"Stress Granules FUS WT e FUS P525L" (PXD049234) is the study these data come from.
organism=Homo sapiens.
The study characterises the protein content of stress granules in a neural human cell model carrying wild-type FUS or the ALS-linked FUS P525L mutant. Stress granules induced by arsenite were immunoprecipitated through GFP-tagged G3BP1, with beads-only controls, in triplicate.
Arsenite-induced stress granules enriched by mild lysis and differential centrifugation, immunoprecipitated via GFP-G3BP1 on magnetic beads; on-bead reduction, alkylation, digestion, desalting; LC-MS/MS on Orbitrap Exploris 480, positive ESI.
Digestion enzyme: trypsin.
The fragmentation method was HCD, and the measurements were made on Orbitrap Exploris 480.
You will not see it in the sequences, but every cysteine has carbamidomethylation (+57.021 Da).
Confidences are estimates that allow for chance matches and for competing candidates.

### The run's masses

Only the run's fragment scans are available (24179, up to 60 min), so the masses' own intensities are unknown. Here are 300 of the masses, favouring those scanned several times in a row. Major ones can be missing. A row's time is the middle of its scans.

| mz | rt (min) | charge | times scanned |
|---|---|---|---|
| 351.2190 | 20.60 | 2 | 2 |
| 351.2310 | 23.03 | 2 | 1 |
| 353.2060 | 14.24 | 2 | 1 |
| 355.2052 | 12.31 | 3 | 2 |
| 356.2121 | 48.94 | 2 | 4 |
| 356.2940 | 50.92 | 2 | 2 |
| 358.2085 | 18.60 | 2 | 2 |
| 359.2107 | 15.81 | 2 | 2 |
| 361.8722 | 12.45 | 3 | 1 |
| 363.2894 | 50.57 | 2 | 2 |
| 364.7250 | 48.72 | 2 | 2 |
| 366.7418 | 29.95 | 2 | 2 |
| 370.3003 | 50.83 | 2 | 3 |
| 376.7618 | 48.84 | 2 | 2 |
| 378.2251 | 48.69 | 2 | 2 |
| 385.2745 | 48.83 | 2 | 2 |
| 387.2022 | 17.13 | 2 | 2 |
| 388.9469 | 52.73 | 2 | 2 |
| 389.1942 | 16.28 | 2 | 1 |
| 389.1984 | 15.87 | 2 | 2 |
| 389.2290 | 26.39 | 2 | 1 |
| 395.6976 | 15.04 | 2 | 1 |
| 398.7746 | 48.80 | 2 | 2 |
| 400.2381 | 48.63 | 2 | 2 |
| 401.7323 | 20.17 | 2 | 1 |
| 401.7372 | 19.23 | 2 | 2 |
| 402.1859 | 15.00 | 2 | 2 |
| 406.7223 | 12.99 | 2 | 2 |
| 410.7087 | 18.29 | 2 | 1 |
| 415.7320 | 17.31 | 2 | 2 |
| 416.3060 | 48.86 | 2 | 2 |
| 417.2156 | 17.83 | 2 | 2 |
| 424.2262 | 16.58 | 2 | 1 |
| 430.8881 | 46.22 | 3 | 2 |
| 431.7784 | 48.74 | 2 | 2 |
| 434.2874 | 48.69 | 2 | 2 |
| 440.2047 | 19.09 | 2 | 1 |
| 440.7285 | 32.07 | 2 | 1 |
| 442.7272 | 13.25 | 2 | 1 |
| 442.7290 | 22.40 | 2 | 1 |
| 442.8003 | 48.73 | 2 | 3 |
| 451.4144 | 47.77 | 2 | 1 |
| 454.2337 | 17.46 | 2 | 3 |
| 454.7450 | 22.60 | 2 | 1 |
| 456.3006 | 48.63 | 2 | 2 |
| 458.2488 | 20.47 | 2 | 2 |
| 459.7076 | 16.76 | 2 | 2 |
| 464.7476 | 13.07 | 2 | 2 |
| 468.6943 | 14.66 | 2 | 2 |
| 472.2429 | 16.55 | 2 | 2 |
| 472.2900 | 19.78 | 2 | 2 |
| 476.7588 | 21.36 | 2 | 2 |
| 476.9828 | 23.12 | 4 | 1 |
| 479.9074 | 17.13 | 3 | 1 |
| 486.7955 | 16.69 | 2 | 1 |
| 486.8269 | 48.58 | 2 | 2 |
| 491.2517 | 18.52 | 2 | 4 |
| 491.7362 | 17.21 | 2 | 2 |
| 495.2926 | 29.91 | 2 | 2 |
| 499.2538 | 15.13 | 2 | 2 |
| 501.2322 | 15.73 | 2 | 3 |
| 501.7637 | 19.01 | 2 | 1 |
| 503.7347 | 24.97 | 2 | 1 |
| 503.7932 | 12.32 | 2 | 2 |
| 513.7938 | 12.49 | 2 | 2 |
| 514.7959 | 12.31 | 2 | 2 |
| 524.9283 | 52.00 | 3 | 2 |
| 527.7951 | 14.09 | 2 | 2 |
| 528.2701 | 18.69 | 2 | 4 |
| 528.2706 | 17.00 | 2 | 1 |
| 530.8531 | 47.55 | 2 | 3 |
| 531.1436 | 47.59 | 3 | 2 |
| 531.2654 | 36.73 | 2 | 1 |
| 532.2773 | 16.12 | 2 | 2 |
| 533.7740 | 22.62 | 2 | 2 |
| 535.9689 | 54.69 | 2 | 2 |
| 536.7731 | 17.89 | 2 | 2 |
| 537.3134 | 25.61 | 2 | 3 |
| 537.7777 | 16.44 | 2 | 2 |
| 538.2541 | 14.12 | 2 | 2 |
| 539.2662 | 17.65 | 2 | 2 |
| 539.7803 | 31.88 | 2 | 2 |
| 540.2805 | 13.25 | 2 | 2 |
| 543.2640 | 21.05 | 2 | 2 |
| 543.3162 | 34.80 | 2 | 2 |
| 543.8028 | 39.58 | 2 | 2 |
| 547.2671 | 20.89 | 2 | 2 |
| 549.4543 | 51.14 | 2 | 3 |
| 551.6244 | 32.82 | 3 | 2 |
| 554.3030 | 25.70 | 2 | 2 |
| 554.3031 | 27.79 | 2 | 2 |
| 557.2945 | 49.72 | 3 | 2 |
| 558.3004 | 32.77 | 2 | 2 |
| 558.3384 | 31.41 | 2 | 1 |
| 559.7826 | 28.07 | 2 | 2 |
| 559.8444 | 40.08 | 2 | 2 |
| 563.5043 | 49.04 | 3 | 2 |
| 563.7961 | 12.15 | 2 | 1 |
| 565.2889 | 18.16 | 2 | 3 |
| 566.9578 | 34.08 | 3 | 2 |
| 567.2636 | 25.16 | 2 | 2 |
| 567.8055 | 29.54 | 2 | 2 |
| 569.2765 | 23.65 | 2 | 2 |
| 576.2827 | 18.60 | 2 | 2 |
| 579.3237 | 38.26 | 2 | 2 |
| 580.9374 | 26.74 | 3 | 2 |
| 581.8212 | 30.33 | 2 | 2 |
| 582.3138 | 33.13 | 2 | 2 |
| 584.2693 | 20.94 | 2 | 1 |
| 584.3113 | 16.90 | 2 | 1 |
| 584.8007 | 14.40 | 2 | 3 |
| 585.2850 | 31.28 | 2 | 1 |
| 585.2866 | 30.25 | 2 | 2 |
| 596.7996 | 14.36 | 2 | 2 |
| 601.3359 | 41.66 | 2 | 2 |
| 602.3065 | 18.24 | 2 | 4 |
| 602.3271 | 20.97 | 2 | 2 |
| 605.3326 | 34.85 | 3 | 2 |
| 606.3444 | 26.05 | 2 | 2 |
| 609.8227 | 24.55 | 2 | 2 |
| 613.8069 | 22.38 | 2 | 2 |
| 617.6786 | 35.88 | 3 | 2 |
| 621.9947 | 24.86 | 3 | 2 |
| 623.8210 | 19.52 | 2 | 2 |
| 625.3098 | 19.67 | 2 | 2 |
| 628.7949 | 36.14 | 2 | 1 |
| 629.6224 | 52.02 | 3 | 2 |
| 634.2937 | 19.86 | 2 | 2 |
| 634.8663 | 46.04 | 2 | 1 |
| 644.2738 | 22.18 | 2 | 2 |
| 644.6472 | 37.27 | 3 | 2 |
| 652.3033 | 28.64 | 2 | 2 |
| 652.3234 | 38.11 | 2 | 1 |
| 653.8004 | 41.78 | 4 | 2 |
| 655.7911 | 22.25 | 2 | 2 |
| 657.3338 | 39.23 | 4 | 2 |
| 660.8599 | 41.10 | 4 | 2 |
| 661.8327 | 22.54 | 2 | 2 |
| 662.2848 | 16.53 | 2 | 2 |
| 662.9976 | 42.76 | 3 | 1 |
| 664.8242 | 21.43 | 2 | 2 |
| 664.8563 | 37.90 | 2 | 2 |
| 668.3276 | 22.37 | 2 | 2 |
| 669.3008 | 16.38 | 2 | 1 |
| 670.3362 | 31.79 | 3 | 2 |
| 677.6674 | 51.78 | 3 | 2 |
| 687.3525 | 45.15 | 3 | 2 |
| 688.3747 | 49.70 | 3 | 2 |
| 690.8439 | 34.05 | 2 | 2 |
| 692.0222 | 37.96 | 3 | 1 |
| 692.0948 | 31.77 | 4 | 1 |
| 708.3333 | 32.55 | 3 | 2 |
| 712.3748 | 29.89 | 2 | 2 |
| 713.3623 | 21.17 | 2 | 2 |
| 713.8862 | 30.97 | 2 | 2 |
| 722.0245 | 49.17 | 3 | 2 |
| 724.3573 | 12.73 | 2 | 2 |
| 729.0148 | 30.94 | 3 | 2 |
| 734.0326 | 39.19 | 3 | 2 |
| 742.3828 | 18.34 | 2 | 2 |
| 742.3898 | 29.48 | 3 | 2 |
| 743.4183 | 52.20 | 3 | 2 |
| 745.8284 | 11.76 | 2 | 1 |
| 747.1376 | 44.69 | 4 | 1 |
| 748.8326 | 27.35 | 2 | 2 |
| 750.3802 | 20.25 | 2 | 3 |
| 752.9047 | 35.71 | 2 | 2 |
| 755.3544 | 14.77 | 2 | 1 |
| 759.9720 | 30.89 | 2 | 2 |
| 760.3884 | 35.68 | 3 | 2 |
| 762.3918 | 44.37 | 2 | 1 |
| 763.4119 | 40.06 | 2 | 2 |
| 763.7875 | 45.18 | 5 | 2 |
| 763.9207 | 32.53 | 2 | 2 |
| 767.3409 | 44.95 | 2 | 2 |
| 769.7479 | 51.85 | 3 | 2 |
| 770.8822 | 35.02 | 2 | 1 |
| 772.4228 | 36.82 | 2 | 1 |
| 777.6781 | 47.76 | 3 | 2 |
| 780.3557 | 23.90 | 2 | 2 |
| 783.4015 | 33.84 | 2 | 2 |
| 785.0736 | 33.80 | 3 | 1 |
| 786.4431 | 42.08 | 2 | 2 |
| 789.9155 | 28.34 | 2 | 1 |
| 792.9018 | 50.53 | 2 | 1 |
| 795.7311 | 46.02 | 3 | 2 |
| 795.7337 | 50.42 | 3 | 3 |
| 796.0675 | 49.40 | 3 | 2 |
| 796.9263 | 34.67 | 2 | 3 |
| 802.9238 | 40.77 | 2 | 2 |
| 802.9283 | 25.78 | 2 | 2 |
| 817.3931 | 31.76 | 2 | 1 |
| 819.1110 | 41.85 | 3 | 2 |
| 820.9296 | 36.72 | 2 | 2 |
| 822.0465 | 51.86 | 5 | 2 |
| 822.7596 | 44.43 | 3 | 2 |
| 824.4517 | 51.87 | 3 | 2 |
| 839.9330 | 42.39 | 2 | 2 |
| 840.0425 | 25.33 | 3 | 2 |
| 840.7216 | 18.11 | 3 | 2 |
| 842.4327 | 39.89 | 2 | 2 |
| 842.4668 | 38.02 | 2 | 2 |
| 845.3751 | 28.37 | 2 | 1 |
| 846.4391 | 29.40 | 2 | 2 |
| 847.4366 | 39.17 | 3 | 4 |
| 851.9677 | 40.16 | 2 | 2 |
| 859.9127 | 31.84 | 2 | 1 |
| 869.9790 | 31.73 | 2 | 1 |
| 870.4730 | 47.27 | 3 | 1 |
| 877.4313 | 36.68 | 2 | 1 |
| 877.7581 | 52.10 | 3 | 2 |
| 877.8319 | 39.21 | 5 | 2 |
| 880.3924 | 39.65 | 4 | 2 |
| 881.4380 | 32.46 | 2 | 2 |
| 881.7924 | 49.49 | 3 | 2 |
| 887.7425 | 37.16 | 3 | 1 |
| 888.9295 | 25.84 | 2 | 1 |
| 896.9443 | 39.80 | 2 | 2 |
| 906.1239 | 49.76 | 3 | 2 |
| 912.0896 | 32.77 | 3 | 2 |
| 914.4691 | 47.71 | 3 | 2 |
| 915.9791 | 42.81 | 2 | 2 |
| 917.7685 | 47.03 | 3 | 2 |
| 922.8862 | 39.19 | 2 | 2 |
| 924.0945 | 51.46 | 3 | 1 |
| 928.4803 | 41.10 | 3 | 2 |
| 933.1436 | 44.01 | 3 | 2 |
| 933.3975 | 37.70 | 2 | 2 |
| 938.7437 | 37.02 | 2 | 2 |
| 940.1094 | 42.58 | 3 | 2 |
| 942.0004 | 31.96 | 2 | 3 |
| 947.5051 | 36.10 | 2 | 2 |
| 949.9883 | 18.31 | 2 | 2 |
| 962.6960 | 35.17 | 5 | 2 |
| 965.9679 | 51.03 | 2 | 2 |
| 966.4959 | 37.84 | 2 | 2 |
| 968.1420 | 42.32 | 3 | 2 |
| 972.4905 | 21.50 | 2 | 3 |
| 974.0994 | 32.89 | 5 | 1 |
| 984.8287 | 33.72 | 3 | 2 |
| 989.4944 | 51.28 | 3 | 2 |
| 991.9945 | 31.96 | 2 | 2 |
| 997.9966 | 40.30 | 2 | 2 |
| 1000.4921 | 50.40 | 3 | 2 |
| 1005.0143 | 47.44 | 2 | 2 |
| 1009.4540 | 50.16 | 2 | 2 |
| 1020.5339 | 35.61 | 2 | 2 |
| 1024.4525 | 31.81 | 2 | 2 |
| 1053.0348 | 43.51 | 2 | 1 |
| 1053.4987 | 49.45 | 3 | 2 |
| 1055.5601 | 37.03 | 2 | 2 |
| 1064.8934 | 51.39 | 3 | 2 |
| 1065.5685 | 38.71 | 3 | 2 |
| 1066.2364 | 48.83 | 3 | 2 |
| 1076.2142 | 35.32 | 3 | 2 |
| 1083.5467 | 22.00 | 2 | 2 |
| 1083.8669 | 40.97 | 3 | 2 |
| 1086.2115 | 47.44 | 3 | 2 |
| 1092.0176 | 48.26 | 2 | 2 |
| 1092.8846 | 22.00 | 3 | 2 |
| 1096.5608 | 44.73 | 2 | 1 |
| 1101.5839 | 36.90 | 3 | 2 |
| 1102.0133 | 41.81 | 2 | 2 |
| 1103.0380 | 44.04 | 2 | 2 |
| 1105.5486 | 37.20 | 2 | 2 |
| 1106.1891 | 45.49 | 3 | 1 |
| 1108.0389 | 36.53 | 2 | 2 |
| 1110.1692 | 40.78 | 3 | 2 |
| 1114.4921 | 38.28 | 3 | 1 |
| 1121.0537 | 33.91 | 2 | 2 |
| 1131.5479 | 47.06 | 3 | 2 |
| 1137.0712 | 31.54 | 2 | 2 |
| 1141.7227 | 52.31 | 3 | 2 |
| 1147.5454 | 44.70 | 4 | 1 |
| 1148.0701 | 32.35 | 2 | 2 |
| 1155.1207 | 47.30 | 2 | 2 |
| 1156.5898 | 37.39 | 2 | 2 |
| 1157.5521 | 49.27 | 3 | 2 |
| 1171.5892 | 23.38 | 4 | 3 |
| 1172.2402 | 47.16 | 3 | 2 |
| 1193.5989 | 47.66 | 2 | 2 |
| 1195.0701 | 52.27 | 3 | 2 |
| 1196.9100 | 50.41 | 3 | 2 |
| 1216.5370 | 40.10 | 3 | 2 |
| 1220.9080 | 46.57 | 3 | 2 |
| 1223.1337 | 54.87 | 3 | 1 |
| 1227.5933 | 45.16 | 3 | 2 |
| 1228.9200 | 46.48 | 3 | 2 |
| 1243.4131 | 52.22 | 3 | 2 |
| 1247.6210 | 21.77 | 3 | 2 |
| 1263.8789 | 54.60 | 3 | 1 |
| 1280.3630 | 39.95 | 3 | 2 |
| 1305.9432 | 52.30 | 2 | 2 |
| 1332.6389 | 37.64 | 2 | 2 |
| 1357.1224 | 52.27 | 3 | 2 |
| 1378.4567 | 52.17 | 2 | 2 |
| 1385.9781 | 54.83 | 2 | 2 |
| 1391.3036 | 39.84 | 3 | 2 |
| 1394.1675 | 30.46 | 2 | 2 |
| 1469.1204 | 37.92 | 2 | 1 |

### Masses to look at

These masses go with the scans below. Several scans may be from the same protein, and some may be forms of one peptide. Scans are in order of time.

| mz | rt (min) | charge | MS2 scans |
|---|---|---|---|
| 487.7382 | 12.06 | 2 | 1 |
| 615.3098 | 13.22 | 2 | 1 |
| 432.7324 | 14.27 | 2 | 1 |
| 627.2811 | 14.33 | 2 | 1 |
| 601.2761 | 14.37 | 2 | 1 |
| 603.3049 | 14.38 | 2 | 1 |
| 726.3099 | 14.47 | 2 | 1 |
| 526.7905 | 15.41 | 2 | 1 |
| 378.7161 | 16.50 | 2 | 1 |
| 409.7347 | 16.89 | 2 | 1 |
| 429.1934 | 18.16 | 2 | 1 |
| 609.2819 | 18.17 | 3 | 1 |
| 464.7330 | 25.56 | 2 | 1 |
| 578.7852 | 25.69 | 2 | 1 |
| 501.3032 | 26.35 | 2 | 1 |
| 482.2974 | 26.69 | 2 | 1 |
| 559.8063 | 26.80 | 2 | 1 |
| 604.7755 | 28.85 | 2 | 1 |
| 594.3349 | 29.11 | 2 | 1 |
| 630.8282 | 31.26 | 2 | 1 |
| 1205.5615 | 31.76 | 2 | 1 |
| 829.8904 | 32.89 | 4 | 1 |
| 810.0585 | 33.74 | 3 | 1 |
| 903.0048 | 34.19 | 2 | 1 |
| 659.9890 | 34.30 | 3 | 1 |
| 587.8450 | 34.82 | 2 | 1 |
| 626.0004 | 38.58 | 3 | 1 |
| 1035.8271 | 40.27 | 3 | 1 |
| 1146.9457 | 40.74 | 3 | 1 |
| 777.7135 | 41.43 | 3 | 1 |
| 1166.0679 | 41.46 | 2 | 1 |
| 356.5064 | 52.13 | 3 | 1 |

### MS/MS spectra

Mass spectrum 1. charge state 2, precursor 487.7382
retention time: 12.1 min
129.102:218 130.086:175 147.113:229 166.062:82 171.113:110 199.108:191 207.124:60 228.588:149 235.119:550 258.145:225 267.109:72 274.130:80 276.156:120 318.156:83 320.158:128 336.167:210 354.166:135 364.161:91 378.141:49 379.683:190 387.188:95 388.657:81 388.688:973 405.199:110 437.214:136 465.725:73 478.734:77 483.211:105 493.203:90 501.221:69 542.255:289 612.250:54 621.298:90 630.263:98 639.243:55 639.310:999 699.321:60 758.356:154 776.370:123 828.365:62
Sequence: TPHPHEEK
Estimated confidence: high
Protein: POC1 centriolar protein homolog B (POC1B, Q8TC44)
Identified fragments:
129.10  y1-H2O
130.09  y1-NH3
147.11  y1
171.11  a2
199.11  b2
207.12  int. PH-CO
235.12  int. PH
258.15  y2-H2O
267.11  int. HE
276.16  y2
318.16  b3-H2O
320.16  y5(2+)
336.17  b3
364.16  int. PHE
379.68  y6-H2O(2+)
387.19  y3-H2O
388.69  y6(2+)
405.20  y3
437.21  y7(2+)
478.73  prec-H2O(2+)
493.20  int. PHEE
501.22  int. HPHE
542.26  y4
621.30  y5-H2O
639.31  y5
699.32  b6
758.36  y6-H2O
776.37  y6
828.37  b7

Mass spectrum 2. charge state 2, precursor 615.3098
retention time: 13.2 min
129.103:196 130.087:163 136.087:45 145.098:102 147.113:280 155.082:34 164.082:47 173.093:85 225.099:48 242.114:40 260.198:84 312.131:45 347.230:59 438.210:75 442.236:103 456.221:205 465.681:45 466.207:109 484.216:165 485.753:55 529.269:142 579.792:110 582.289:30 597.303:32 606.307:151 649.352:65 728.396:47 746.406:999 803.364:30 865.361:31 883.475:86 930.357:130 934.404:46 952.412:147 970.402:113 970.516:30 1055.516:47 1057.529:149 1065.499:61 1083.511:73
Sequence: ATSSHPNSTSLK
Estimated confidence: high
Protein: E3 ubiquitin/ISG15 ligase TRIM25 (TRIM25, Q14258)
Identified fragments:
129.10  y1-H2O
130.09  y1-NH3
145.10  a2
147.11  y1
155.08  b2-H2O
173.09  b2
225.10  int. SH
242.11  b3-H2O
260.20  y2
312.13  int. SSH
347.23  y3
442.24  y8(2+)
456.22  a5
466.21  b5-H2O
484.22  b5
485.75  y9(2+)
529.27  y10(2+)
579.79  y11(2+)
606.31  prec-H2O(2+)
649.35  y6
728.40  y7-H2O
746.41  y7
952.41  b10-H2O
1055.52  a11
1057.53  y10
1065.50  b11-H2O
1083.51  b11

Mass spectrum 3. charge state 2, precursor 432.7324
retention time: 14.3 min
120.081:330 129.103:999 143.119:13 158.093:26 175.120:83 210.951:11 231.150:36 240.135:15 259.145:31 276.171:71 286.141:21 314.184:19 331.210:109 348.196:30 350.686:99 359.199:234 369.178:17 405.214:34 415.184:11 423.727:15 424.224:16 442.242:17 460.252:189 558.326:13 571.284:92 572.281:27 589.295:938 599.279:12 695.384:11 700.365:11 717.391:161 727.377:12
Sequence: FKEEGVR
Estimated confidence: high
Protein: Isoleucine--tRNA ligase, cytoplasmic (IARS1, P41252)
Identified fragments:
120.08  Imm-F
158.09  y1-NH3
175.12  y1
259.15  b2-NH3
276.17  b2
286.14  int. EGV
314.18  y3-NH3
331.21  y3
350.69  y6-NH3(2+)
359.20  y6(2+)
405.21  b3
415.18  int. EEGV
423.73  prec-H2O(2+)
424.22  prec-NH3(2+)
442.24  y4-H2O
460.25  y4
571.28  y5-H2O
589.30  y5
700.37  y6-NH3
717.39  y6

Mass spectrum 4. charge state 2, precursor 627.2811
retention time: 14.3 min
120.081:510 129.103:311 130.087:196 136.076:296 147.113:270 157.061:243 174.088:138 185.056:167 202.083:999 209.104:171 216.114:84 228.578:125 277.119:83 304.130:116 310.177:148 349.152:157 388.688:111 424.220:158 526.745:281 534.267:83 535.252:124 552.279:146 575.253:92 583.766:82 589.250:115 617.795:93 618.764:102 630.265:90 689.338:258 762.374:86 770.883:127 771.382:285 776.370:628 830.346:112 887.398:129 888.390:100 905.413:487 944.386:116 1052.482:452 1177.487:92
Sequence: SNFESHQNYK
Estimated confidence: high
Protein: Isoleucine--tRNA ligase, cytoplasmic (IARS1, P41252)
Identified fragments:
120.08  Imm-F
129.10  y1-H2O
130.09  y1-NH3
136.08  Imm-Y
147.11  y1
174.09  a2
185.06  b2-NH3
202.08  b2
277.12  int. FE
310.18  y2
349.15  b3
388.69  y6(2+)
424.22  y3
526.75  y8(2+)
534.27  y4-H2O
535.25  y4-NH3
552.28  y4
575.25  y9-NH3(2+)
583.77  y9(2+)
618.76  prec-NH3(2+)
689.34  y5
776.37  y6
830.35  b7
887.40  y7-H2O
888.39  y7-NH3
905.41  y7
944.39  b8
1052.48  y8

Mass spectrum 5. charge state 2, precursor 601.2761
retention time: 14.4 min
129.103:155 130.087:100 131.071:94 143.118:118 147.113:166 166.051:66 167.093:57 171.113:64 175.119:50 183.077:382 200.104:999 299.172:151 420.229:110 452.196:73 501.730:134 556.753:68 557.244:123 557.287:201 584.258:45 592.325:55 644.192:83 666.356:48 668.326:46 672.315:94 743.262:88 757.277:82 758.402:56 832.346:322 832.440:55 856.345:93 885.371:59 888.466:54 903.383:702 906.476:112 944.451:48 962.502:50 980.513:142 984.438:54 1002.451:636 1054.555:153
Sequence: AQVACDHCLK
Estimated confidence: high
Protein: E3 ubiquitin/ISG15 ligase TRIM25 (TRIM25, Q14258)
Identified fragments:
129.10  y1-H2O
130.09  y1-NH3
143.12  int. VA-CO
147.11  y1
171.11  int. VA
183.08  b2-NH3
200.10  b2
299.17  b3
420.23  y3
452.20  y7(2+)
501.73  y8(2+)
556.75  y9-H2O(2+)
557.24  y9-NH3(2+)
557.29  y4
672.32  y5
832.35  y6
885.37  y7-H2O
903.38  y7
984.44  y8-H2O
1002.45  y8

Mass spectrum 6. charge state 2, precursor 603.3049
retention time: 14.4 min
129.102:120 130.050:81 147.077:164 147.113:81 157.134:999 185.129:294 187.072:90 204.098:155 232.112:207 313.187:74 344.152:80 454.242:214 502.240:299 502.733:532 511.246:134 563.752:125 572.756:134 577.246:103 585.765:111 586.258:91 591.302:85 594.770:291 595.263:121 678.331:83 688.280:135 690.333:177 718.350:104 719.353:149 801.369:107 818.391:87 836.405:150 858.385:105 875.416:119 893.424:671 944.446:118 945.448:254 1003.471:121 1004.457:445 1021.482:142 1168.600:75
Sequence: AIQGGTSHHLGQ
Estimated confidence: high
Protein: Bifunctional glutamate/proline--tRNA ligase (EPRS1, P07814)
Identified fragments:
130.05  y1-NH3
147.08  y1
157.13  a2
185.13  b2
187.07  y2-NH3
204.10  y2
313.19  b3
454.24  y4
502.24  y10-H2O(2+)
502.73  y10-NH3(2+)
511.25  y10(2+)
591.30  y5
678.33  y6
818.39  y8-H2O
836.41  y8
875.42  y9-H2O
893.42  y9
1003.47  y10-H2O
1004.46  y10-NH3
1021.48  y10

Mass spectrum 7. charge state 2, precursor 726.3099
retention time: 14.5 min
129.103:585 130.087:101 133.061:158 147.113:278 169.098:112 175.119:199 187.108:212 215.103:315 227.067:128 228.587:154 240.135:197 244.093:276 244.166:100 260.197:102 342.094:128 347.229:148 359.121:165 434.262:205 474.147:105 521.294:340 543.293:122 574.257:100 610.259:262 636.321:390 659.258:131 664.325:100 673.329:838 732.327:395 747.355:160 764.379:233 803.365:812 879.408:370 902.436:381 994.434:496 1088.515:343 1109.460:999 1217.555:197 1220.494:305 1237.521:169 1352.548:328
Sequence: VDQDDDQDSSSLK
Estimated confidence: high
Protein: RING finger protein 214 (RNF214, Q8ND24)
Identified fragments:
129.10  y1-H2O
130.09  y1-NH3
147.11  y1
187.11  a2
215.10  b2
244.09  int. DQ
260.20  y2
347.23  y3
359.12  int. DQD
434.26  y4
474.15  int. DQDD
521.29  y5
610.26  y11-H2O(2+)
636.32  y6
747.36  y7-NH3
764.38  y7
879.41  y8
994.43  y9
1109.46  y10
1220.49  y11-NH3
1237.52  y11
1352.55  y12

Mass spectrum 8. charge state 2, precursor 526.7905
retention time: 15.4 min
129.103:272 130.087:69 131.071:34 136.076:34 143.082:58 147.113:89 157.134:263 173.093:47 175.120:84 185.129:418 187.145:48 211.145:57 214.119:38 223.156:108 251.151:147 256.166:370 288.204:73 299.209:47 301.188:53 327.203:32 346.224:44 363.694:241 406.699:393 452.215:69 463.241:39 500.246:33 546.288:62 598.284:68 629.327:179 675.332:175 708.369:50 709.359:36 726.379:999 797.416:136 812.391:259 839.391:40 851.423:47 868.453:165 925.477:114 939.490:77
Sequence: LAAAPPQEQK
Estimated confidence: high
Protein: Polyadenylate-binding protein 4 (PABPC4, Q13310)
Identified fragments:
129.10  y1-H2O
130.09  y1-NH3
143.08  int. AA
147.11  y1
157.13  a2
185.13  b2
214.12  int. AAA
256.17  b3
299.21  a4
327.20  b4
363.69  y6(2+)
452.22  int. PPQE
629.33  y5
708.37  y6-H2O
709.36  y6-NH3
726.38  y6
797.42  y7
851.42  y8-NH3
868.45  y8
939.49  y9

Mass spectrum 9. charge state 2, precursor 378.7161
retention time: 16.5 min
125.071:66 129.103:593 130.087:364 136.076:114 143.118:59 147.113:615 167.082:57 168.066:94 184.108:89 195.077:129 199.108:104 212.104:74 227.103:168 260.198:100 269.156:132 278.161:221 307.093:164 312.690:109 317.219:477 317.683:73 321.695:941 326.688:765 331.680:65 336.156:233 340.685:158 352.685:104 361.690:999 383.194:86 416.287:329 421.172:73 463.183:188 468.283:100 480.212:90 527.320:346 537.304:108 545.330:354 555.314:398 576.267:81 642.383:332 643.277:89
Sequence: NPEVGLK
Estimated confidence: high
Protein: Bifunctional glutamate/proline--tRNA ligase (EPRS1, P07814)
Identified fragments:
129.10  y1-H2O
130.09  y1-NH3
147.11  y1
184.11  a2
195.08  b2-NH3
199.11  int. PE-CO
212.10  b2
227.10  int. PE
260.20  y2
312.69  y6-H2O(2+)
317.22  y3
321.70  y6(2+)
383.19  int. PEVG
416.29  y4
480.21  b5-NH3
527.32  y5-H2O
545.33  y5
642.38  y6

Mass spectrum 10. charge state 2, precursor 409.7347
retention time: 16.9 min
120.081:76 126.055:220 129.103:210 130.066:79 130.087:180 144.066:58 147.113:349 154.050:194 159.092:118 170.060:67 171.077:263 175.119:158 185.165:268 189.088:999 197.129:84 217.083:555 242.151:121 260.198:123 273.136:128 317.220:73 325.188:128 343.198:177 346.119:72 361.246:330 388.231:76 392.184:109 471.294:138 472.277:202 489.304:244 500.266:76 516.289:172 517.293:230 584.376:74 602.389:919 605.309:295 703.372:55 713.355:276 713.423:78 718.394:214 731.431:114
Sequence: SEIQTLK
Estimated confidence: high
Protein: E3 ubiquitin/ISG15 ligase TRIM25 (TRIM25, Q14258)
Identified fragments:
129.10  y1-H2O
130.09  y1-NH3
147.11  y1
189.09  a2
217.08  b2
242.15  int. IQ
260.20  y2
325.19  int. IQT-H2O
343.20  int. IQT
361.25  y3
471.29  y4-H2O
472.28  y4-NH3
489.30  y4
584.38  y5-H2O
602.39  y5
713.42  y6-H2O
731.43  y6

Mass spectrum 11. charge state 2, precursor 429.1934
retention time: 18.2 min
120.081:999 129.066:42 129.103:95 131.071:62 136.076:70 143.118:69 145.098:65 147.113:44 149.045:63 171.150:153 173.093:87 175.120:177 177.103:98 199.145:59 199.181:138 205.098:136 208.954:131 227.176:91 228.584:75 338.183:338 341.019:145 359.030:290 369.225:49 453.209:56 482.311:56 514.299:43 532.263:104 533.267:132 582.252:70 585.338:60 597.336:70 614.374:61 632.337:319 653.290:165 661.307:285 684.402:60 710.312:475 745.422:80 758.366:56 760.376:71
Sequence: FGAEDYR
Estimated confidence: high
Protein: Isoleucine--tRNA ligase, cytoplasmic (IARS1, P41252)
Identified fragments:
120.08  Imm-F
129.07  int. GA
136.08  Imm-Y
175.12  y1
177.10  a2
205.10  b2
338.18  y2
453.21  y3
582.25  y4
653.29  y5
710.31  y6

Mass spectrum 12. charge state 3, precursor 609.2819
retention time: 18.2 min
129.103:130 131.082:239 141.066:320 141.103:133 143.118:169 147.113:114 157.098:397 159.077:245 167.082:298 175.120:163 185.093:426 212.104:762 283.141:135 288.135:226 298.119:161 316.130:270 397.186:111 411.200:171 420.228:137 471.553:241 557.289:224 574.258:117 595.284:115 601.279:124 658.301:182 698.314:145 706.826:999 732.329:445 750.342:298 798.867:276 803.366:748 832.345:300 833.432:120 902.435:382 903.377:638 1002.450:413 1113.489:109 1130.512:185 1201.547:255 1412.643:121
Relative to scan 5, this peptide measures about 624.29 Da heavier. Shared peaks include that scan's y1, y3, y4, y6, y7 and y8.
Sequence: ASAPSPNAQVACDHCLK
Estimated confidence: high
Protein: E3 ubiquitin/ISG15 ligase TRIM25 (TRIM25, Q14258)
Identified fragments:
129.10  y1-H2O
131.08  a2
141.07  b2-H2O
147.11  y1
157.10  int. PS-CO
159.08  b2
167.08  int. PS-H2O
185.09  int. PS
212.10  b3-H2O
283.14  int. PNA
411.20  int. PNAQ
420.23  y3
557.29  y4
595.28  int. PSPNAQ
601.28  y10(2+)
658.30  y11(2+)
698.31  y12-NH3(2+)
706.83  y12(2+)
750.34  y13(2+)
798.87  y14(2+)
832.35  y6
903.38  y7
1002.45  y8
1113.49  y9-NH3
1130.51  y9
1201.55  y10
1412.64  y12

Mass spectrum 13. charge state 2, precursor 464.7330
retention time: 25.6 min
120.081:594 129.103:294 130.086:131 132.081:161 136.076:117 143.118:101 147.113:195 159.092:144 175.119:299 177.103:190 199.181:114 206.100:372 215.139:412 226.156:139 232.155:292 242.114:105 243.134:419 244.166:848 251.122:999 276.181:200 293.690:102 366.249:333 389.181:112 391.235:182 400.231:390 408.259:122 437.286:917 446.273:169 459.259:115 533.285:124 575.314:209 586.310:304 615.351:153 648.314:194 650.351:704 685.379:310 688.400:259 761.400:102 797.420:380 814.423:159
Sequence: MFSATFPK
Estimated confidence: high
Protein: ATP-dependent RNA helicase DDX3X (DDX3X, O00571) (or a close relative)
Identified fragments:
120.08  Imm-F
129.10  y1-H2O
130.09  y1-NH3
147.11  y1
226.16  y2-H2O
244.17  y2
251.12  a2
391.24  y3
650.35  y6
797.42  y7

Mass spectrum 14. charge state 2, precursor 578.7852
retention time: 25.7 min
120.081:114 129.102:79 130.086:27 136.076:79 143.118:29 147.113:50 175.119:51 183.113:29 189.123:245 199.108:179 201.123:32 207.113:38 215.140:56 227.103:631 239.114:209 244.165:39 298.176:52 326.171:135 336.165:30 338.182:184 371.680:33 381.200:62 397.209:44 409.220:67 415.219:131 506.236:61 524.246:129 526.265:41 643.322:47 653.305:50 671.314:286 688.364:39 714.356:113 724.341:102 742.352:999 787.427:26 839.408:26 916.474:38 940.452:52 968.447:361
Sequence: THVADFAPEVA
Estimated confidence: high
Protein: Bifunctional glutamate/proline--tRNA ligase (EPRS1, P07814)
Identified fragments:
120.08  Imm-F
189.12  y2
199.11  int. PE-CO
227.10  int. PE
239.11  b2
326.17  int. PEV
336.17  b6(2+)
338.18  b3
371.68  b7(2+)
397.21  y4-H2O
409.22  b4
415.22  y4
506.24  b5-H2O
524.25  b5
643.32  a6
653.31  b6-H2O
671.31  b6
714.36  a7
724.34  b7-H2O
742.35  b7
839.41  b8
940.45  a9
968.45  b9

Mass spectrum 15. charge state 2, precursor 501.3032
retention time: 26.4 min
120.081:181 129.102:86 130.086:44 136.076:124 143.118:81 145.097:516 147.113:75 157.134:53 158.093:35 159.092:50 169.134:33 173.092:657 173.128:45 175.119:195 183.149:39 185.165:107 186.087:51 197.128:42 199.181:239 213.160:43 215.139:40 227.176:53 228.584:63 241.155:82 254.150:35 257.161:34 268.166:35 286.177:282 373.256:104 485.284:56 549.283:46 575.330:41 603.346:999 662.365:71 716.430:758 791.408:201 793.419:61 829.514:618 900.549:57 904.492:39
Sequence: TALITEVVR
Estimated confidence: high
Protein: C2 domain-containing protein 3 (C2CD3, Q4AC94)
Identified fragments:
145.10  a2
158.09  y1-NH3
173.09  b2
175.12  y1
197.13  int. IT-H2O
199.18  int. LI-CO
215.14  int. IT
227.18  int. LI
257.16  y2-NH3
268.17  b3-H2O
286.18  b3
373.26  y3
603.35  y5
716.43  y6
829.51  y7
900.55  y8

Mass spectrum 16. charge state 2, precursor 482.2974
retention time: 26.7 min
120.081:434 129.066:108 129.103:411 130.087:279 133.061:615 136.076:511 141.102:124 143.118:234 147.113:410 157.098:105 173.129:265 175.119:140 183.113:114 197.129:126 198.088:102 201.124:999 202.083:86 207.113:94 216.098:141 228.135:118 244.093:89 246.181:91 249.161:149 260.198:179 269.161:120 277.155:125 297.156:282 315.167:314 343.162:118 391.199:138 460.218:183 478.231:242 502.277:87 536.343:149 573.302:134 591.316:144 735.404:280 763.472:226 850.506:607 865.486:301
Sequence: ISNIYLIK
Estimated confidence: high
Protein: Procollagen-lysine,2-oxoglutarate 5-dioxygenase 1 (PLOD1, Q02809)
Identified fragments:
129.10  y1-H2O
130.09  y1-NH3
136.08  Imm-Y
147.11  y1
173.13  a2
183.11  b2-H2O
201.12  b2
202.08  int. SN
228.14  int. NI
249.16  int. IY-CO
260.20  y2
277.16  int. IY
297.16  b3-H2O
315.17  b3
391.20  int. NIY
478.23  int. SNIY
536.34  y4
573.30  b5-H2O
591.32  b5
763.47  y6
850.51  y7

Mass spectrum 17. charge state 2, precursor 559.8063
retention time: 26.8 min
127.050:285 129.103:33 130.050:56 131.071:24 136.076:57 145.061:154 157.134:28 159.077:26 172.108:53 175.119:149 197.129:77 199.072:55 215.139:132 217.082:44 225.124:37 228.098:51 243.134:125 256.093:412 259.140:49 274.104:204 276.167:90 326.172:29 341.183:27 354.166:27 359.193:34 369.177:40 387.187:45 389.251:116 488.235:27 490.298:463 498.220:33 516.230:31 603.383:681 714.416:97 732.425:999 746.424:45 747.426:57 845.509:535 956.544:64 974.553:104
Sequence: GSELEITLTR
Estimated confidence: high
Protein: Isoleucine--tRNA ligase, cytoplasmic (IARS1, P41252)
Identified fragments:
127.05  b2-H2O
145.06  b2
175.12  y1
197.13  int. IT-H2O
199.07  int. SE-H2O
215.14  int. IT
217.08  int. SE
225.12  int. EL-H2O
243.13  int. EL
256.09  b3-H2O
259.14  y2-NH3
274.10  b3
276.17  y2
359.19  a4
369.18  b4-H2O
387.19  b4
389.25  y3
488.24  a5
490.30  y4
498.22  b5-H2O
516.23  b5
603.38  y5
714.42  y6-H2O
732.43  y6
845.51  y7
956.54  y8-H2O
974.55  y8

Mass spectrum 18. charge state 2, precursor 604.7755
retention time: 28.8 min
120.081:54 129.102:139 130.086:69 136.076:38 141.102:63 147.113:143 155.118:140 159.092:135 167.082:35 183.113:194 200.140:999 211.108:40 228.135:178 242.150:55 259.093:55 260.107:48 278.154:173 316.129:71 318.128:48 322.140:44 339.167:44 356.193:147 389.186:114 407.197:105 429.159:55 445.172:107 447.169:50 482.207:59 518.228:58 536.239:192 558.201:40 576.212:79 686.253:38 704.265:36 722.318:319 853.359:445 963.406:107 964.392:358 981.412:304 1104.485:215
Sequence: NLQMWEEMK
Estimated confidence: high
Protein: Bifunctional glutamate/proline--tRNA ligase (EPRS1, P07814)
Identified fragments:
129.10  y1-H2O
130.09  y1-NH3
147.11  y1
159.09  Imm-W
200.14  a2
211.11  b2-NH3
228.14  b2
242.15  int. LQ
259.09  int. EE
260.11  y4-NH3(2+)
278.15  y2
316.13  int. WE
318.13  int. MW
339.17  b3-NH3
356.19  b3
389.19  y3-H2O
407.20  y3
429.16  int. MWE-H2O
445.17  int. WEE
447.17  int. MWE
482.21  y7-H2O(2+)
518.23  y4-H2O
536.24  y4
576.21  int. MWEE
722.32  y5
853.36  y6
963.41  y7-H2O
964.39  y7-NH3
981.41  y7

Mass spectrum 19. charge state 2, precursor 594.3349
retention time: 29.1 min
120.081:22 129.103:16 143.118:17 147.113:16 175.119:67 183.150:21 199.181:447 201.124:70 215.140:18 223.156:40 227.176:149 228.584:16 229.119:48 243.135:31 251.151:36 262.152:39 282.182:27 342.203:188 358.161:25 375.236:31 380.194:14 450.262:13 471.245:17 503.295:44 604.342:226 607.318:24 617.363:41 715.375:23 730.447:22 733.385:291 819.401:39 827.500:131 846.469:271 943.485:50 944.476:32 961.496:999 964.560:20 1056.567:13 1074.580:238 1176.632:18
Sequence: ILDLETQLSR
Estimated confidence: high
Protein: Outer dense fiber protein 2 (ODF2, Q5BJF6)
Identified fragments:
175.12  y1
199.18  a2
201.12  int. LS
215.14  int. LE-CO
227.18  b2
229.12  int. LD
243.14  int. LE
262.15  y2
342.20  b3
358.16  int. DLE
375.24  y3
471.25  int. LDLE
503.30  y4
604.34  y5
715.38  y6-H2O
733.39  y6
846.47  y7
943.49  y8-H2O
944.48  y8-NH3
961.50  y8
1056.57  y9-H2O
1074.58  y9
Another precursor seems to contribute: HLEINPDHPIVETLR [z=3] - b2 251.15, b3 380.19, b5 607.32, y5 617.36, y6 730.45, b7 819.40, y7 827.50, y8 964.56, y10 1176.63

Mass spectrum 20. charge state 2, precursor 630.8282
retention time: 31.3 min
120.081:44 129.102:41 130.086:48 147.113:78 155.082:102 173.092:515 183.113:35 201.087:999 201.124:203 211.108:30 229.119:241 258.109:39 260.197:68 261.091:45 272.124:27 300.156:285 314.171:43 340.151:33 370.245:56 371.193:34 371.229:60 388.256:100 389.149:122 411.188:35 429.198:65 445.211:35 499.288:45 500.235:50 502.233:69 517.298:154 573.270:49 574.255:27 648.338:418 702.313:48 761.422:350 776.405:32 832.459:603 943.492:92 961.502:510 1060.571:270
Sequence: AEVEAIMEQLK
Estimated confidence: high
Protein: Outer dense fiber protein 2 (ODF2, Q5BJF6)
Identified fragments:
129.10  y1-H2O
130.09  y1-NH3
147.11  y1
173.09  a2
201.09  b2
201.12  int. EV-CO
211.11  int. EV-H2O
229.12  int. EV
258.11  int. EQ
260.20  y2
261.09  int. ME
300.16  b3
314.17  int. EAI
370.25  y3-H2O
371.19  int. EQL
371.23  y3-NH3
388.26  y3
389.15  int. MEQ
411.19  b4-H2O
429.20  b4
445.21  int. EAIM
499.29  y4-H2O
500.24  b5
502.23  int. IMEQ
517.30  y4
648.34  y5
761.42  y6
832.46  y7
943.49  y8-H2O
961.50  y8
1060.57  y9

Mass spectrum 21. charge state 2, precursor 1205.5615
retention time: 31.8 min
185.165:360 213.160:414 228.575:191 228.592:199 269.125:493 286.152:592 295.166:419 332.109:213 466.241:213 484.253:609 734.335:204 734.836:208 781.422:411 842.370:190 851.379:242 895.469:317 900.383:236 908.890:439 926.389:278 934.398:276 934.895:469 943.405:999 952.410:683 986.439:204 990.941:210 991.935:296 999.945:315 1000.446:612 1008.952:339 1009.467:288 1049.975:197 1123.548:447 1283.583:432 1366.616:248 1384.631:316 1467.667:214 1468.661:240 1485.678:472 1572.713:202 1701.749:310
Sequence: ERPTPSLNNNCTTSEDSLVLY
Estimated confidence: high
Protein: Bifunctional glutamate/proline--tRNA ligase (EPRS1, P07814)
Identified fragments:
185.17  int. LV-CO
213.16  int. LV
269.13  b2-NH3
286.15  b2
295.17  y2
332.11  int. SED
466.24  b4-H2O
484.25  b4
734.34  b13-H2O(2+)
734.84  b13-NH3(2+)
781.42  b7
842.37  b15-H2O(2+)
851.38  b15(2+)
895.47  b8
900.38  b16-NH3(2+)
908.89  b16(2+)
943.41  b17-H2O(2+)
952.41  b17(2+)
999.95  b18-H2O(2+)
1000.45  b18-NH3(2+)
1008.95  b18(2+)
1049.98  b19-NH3(2+)
1123.55  b10
1283.58  b11
1366.62  b12-H2O
1384.63  b12
1467.67  b13-H2O
1468.66  b13-NH3
1485.68  b13
1572.71  b14
1701.75  b15

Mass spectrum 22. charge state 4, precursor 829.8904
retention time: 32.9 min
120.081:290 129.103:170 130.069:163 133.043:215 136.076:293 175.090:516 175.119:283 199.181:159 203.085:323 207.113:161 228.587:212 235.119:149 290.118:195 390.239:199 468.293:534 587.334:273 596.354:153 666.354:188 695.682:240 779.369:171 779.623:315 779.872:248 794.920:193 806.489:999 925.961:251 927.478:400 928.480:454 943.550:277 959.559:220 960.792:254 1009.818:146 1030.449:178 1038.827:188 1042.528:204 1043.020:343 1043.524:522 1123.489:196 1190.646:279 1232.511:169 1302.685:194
Sequence: MASFCQEHLQPHFDSPAFQDHPLQPPVR
Estimated confidence: fairly high
Protein: E3 ubiquitin/ISG15 ligase TRIM25 (TRIM25, Q14258)
Identified fragments:
120.08  Imm-F
133.04  Imm-C(cam)
175.09  a2
175.12  y1
203.09  b2
235.12  int. PH
290.12  b3
468.29  y4
596.35  y5
695.68  y18(3+)
779.37  y26(4+)
779.62  y26(4+) isotope
779.87  y26(4+) 2nd isotope
794.92  y14(2+)
806.49  y7
925.96  y16(2+)
943.55  y8
960.79  y24(3+)
1009.82  y25(3+)
1038.83  y26(3+)
1043.02  y18(2+)
1043.52  y18(2+) isotope
1232.51  b10

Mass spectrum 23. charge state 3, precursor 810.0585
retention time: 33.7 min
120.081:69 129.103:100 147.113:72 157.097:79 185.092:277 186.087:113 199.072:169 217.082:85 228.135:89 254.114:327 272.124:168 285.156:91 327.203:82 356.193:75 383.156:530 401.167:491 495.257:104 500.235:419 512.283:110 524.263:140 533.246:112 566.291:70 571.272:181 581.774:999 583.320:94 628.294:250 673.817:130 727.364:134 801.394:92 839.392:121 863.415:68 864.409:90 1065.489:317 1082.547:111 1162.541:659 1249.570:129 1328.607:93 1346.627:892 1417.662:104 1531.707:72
Sequence: [+42.0106]-AASEVAGVVANAPSPPESSSLCASK
Estimated confidence: high
Protein: RING finger protein 214 (RNF214, Q8ND24)
Identified fragments:
129.10  y1-H2O
147.11  y1
157.10  a2
185.09  b2
186.09  int. AN
199.07  int. SE-H2O
217.08  int. SE
228.14  int. VAG
254.11  b3-H2O
272.12  b3
285.16  int. VAN
327.20  int. VAGV
356.19  int. VANA
383.16  b4-H2O
401.17  b4
500.24  b5
533.25  y10(2+)
571.27  b6
581.77  y11(2+)
628.29  b7
673.82  y13(2+)
727.36  b8
839.39  y8
1065.49  y10
1082.55  b12
1162.54  y11
1249.57  y12
1328.61  y13-H2O
1346.63  y13
1417.66  y14
1531.71  y15

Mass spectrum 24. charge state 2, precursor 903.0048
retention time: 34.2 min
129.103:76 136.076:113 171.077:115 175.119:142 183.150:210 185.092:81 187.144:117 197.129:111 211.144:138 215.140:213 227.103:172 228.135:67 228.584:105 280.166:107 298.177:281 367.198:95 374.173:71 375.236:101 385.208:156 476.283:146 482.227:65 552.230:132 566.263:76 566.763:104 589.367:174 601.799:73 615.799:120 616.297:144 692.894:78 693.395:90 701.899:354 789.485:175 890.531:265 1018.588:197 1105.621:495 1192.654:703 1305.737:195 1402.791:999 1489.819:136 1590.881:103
Sequence: LTTSPLSSQTSILTSLR
Estimated confidence: high
Protein: C2 domain-containing protein 3 (C2CD3, Q4AC94)
Identified fragments:
175.12  y1
183.15  int. PL-CO
185.09  int. SP
187.14  a2
197.13  b2-H2O
211.14  int. PL
215.14  b2
298.18  b3-H2O
375.24  y3
385.21  b4-H2O
476.28  y4
589.37  y5
692.89  y13-H2O(2+)
693.40  y13-H2O(2+) isotope
701.90  y13(2+)
789.49  y7
890.53  y8
1018.59  y9
1105.62  y10
1192.65  y11
1305.74  y12
1402.79  y13
1489.82  y14
1590.88  y15

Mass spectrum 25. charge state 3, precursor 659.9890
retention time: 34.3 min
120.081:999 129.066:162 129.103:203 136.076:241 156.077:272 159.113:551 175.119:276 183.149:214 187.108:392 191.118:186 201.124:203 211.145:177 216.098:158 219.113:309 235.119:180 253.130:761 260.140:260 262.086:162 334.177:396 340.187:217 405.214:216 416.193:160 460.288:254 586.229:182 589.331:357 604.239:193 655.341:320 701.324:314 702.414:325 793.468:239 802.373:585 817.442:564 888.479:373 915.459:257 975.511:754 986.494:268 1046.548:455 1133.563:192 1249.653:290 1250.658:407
Sequence: TCSPASLSQASADLEATLR
Estimated confidence: high
Protein: E3 ubiquitin/ISG15 ligase TRIM25 (TRIM25, Q14258)
Identified fragments:
175.12  y1
262.09  b2
460.29  y4
586.23  b6-H2O
589.33  y5
604.24  b6
702.41  y6
817.44  y7
888.48  y8
975.51  y9
1046.55  y10

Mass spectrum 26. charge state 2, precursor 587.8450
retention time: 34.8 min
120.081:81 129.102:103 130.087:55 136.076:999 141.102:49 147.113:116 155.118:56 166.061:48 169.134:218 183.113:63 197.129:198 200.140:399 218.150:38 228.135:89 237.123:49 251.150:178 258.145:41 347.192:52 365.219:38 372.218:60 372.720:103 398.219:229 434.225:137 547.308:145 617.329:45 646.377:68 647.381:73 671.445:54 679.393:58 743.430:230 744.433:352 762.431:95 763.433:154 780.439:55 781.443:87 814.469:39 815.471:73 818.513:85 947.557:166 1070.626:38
Sequence: NIEFLQVIAK
Estimated confidence: high
Protein: Outer dense fiber protein 2 (ODF2, Q5BJF6)
Identified fragments:
120.08  Imm-F
129.10  y1-H2O
130.09  y1-NH3
147.11  y1
200.14  a2
218.15  y2
228.14  b2
617.33  b5
671.45  y6
818.51  y7
947.56  y8

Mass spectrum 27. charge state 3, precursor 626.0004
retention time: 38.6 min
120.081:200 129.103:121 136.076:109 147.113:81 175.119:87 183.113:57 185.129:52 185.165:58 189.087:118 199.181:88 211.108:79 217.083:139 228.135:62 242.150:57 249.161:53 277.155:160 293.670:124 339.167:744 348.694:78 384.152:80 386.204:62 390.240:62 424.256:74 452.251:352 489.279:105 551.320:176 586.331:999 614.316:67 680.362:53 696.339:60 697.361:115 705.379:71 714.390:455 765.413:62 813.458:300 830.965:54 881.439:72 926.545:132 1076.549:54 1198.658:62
Sequence: SEIQTLKEEIEQSLTK
Estimated confidence: fairly high
Protein: E3 ubiquitin/ISG15 ligase TRIM25 (TRIM25, Q14258)
Identified fragments:
129.10  y1-H2O
147.11  y1
189.09  a2
217.08  b2
705.38  y6
765.41  y13-NH3(2+)
1076.55  y9

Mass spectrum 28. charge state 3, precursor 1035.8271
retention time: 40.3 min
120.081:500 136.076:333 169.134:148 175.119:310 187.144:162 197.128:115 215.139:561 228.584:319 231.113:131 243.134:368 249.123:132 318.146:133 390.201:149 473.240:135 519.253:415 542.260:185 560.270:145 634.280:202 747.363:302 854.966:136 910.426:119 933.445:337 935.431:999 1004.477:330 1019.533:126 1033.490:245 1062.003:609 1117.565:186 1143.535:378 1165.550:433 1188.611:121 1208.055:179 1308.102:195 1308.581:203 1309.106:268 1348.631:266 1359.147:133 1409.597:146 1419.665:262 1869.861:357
Sequence: EIFTSLEYGPVPESHACALAWLDTQDR
Estimated confidence: high
Protein: Aldehyde dehydrogenase family 16 member A1 (ALDH16A1, Q8IZ83)
Identified fragments:
120.08  Imm-F
136.08  Imm-Y
169.13  int. PV-CO
175.12  y1
197.13  int. PV
215.14  a2
231.11  int. FT-H2O
243.13  b2
249.12  int. FT
318.15  int. YGP
390.20  b3
473.24  b4-H2O
519.25  y4
560.27  b5-H2O
634.28  y5
747.36  y6
933.45  y7
935.43  y16(2+)
1004.48  y8
1033.49  y18(2+)
1062.00  y19(2+)
1117.57  y9
1143.54  y20(2+)
1188.61  y10
1208.06  y21(2+)
1348.63  y11
1419.67  y12
1869.86  y16

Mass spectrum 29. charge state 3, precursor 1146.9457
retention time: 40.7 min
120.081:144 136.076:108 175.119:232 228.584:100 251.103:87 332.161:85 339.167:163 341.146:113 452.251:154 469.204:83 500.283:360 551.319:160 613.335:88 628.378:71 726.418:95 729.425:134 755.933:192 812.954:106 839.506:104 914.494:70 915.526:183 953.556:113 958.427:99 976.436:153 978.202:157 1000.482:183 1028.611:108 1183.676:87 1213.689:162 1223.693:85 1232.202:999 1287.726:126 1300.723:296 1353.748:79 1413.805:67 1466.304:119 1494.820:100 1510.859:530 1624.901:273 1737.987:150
Sequence: YSVTGPGADQPPTGIFIINPISGQLSVTKPLDR
Estimated confidence: high
Protein: Cadherin-2 (CDH2, P19022)
Identified fragments:
120.08  Imm-F
136.08  Imm-Y
175.12  y1
251.10  b2
332.16  b3-H2O
341.15  int. DQP
469.20  int. PGADQ
500.28  y4
613.34  int. PPTGIF
628.38  y5
729.43  y6
755.93  y14(2+)
812.95  y15(2+)
915.53  y8
958.43  b10-H2O
976.44  b10
1028.61  y9
1183.68  y22(2+)
1213.69  y11
1223.69  y23-NH3(2+)
1232.20  y23(2+)
1287.73  y24-NH3(2+)
1300.72  y12
1353.75  y25(2+)
1413.81  y13
1466.30  y28(2+)
1494.82  y29(2+)
1510.86  y14
1624.90  y15
1737.99  y16

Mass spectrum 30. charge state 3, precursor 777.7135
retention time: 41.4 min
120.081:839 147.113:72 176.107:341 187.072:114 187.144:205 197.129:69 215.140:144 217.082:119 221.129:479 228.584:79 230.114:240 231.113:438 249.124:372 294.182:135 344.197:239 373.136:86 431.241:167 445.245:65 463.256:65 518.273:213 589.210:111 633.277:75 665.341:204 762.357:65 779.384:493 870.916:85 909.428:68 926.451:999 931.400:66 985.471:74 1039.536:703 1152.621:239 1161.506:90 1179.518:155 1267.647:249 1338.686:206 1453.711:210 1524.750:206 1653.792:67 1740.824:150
Sequence: FTLTQSEADADILFNFSHFK
Estimated confidence: high
Protein: Tubulin--tyrosine ligase-like protein 12 (TTLL12, Q14166)
Identified fragments:
120.08  Imm-F
147.11  y1
187.07  int. AD
187.14  int. TL-CO
197.13  int. TL-H2O
215.14  int. TL
217.08  int. SE
221.13  a2
230.11  int. TQ
231.11  b2-H2O
249.12  b2
294.18  y2
344.20  b3-H2O
373.14  int. ADAD
431.24  y3
445.25  b4-H2O
463.26  b4
518.27  y4
665.34  y5
762.36  y6-NH3
779.38  y6
870.92  y15(2+)
909.43  y7-NH3
926.45  y7
985.47  y17(2+)
1039.54  y8
1152.62  y9
1161.51  b11-H2O
1179.52  b11
1267.65  y10
1338.69  y11
1453.71  y12
1524.75  y13
1653.79  y14
1740.82  y15

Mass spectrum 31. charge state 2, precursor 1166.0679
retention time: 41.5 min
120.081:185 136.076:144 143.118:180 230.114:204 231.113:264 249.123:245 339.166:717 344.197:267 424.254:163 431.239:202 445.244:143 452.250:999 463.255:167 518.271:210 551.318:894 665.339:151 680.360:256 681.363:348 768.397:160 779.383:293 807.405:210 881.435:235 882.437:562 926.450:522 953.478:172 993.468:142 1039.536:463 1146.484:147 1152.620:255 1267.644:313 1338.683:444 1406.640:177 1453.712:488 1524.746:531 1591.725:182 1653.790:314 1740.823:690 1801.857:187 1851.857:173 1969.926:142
The same neutral mass as scan 30, at another charge and at about the same time. Recurring here: that scan's y8, y9, y10, y11, y12, y13, y14 and y15.
Sequence: FTLTQSEADADILFNFSHFK
Estimated confidence: high
Protein: Tubulin--tyrosine ligase-like protein 12 (TTLL12, Q14166)
Identified fragments:
120.08  Imm-F
230.11  int. TQ
231.11  b2-H2O
249.12  b2
344.20  b3-H2O
431.24  y3
445.24  b4-H2O
463.26  b4
518.27  y4
665.34  y5
779.38  y6
926.45  y7
1039.54  y8
1152.62  y9
1267.64  y10
1338.68  y11
1453.71  y12
1524.75  y13
1653.79  y14
1740.82  y15
1851.86  y16-NH3
1969.93  y17

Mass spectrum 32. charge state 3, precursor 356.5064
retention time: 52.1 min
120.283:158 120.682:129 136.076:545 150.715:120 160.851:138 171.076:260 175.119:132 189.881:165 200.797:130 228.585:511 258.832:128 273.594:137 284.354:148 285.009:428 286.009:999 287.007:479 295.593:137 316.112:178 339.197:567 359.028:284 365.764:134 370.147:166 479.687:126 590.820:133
Sequence: no confident match

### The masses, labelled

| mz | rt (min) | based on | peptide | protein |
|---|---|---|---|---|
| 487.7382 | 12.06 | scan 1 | TPHPHEEK | POC1B |
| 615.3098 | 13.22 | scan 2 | ATSSHPNSTSLK | TRIM25 |
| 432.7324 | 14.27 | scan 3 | FKEEGVR | IARS1 |
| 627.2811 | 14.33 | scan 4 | SNFESHQNYK | IARS1 |
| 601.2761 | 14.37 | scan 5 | AQVACDHCLK | TRIM25 |
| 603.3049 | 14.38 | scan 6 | AIQGGTSHHLGQ | EPRS1 |
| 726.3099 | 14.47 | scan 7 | VDQDDDQDSSSLK | RNF214 |
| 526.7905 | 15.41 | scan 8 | LAAAPPQEQK | PABPC4 |
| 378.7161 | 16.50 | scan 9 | NPEVGLK | EPRS1 |
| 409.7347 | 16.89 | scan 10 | SEIQTLK | TRIM25 |
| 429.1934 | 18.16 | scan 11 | FGAEDYR | IARS1 |
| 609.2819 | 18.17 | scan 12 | ASAPSPNAQVACDHCLK | TRIM25 |
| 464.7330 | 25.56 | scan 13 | MFSATFPK | DDX3X (or a close relative) |
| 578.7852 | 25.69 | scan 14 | THVADFAPEVA | EPRS1 |
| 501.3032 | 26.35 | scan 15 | TALITEVVR | C2CD3 |
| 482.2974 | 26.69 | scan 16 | ISNIYLIK | PLOD1 |
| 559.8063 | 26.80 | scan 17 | GSELEITLTR | IARS1 |
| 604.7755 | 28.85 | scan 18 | NLQMWEEMK | EPRS1 |
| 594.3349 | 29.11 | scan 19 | ILDLETQLSR | ODF2 |
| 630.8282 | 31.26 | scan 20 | AEVEAIMEQLK | ODF2 |
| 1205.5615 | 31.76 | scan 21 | ERPTPSLNNNCTTSEDSLVLY | EPRS1 |
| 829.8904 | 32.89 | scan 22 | MASFCQEHLQPHFDSPAFQDHPLQPPVR | TRIM25 |
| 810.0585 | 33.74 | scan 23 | [+42.0106]-AASEVAGVVANAPSPPESSSLCASK | RNF214 |
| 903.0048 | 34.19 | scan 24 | LTTSPLSSQTSILTSLR | C2CD3 |
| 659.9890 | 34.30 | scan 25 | TCSPASLSQASADLEATLR | TRIM25 |
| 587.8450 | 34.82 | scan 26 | NIEFLQVIAK | ODF2 |
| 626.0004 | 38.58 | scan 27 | SEIQTLKEEIEQSLTK | TRIM25 |
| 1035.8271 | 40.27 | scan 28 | EIFTSLEYGPVPESHACALAWLDTQDR | ALDH16A1 |
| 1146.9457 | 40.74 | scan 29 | YSVTGPGADQPPTGIFIINPISGQLSVTKPLDR | CDH2 |
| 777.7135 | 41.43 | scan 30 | FTLTQSEADADILFNFSHFK | TTLL12 |
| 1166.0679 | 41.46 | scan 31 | FTLTQSEADADILFNFSHFK | TTLL12 |
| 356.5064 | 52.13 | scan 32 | unknown | - |

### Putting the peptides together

- Scans 2, 5, 10, 12, 22, 25 and 27: 7 peptides of E3 ubiquitin/ISG15 ligase TRIM25 (TRIM25, Q14258). These scans cover residues 96-112, 123-150, 185-203, 286-301 and 426-437 of its 630 residues.
- Scans 3, 4, 11 and 17: 4 peptides of Isoleucine--tRNA ligase, cytoplasmic (IARS1, P41252). These scans cover residues 190-199, 328-334, 640-646 and 1062-1071 of its 1262 residues.
- Scans 6, 9, 14, 18 and 21: 5 peptides of Bifunctional glutamate/proline--tRNA ligase (EPRS1, P07814). These scans cover residues 319-327, 536-542, 734-754, 1092-1102 and 1235-1246 of its 1512 residues.
- Scans 7 and 23: 2 peptides of RING finger protein 214 (RNF214, Q8ND24). These scans cover residues 2-26 and 186-198 of its 703 residues.
- Scans 15 and 24: 2 peptides of C2 domain-containing protein 3 (C2CD3, Q4AC94). These scans cover residues 597-605 and 1871-1887 of its 2353 residues.
- Scans 19, 20 and 26: 3 peptides of Outer dense fiber protein 2 (ODF2, Q5BJF6). These scans cover residues 379-389, 680-689 and 744-753 of its 829 residues.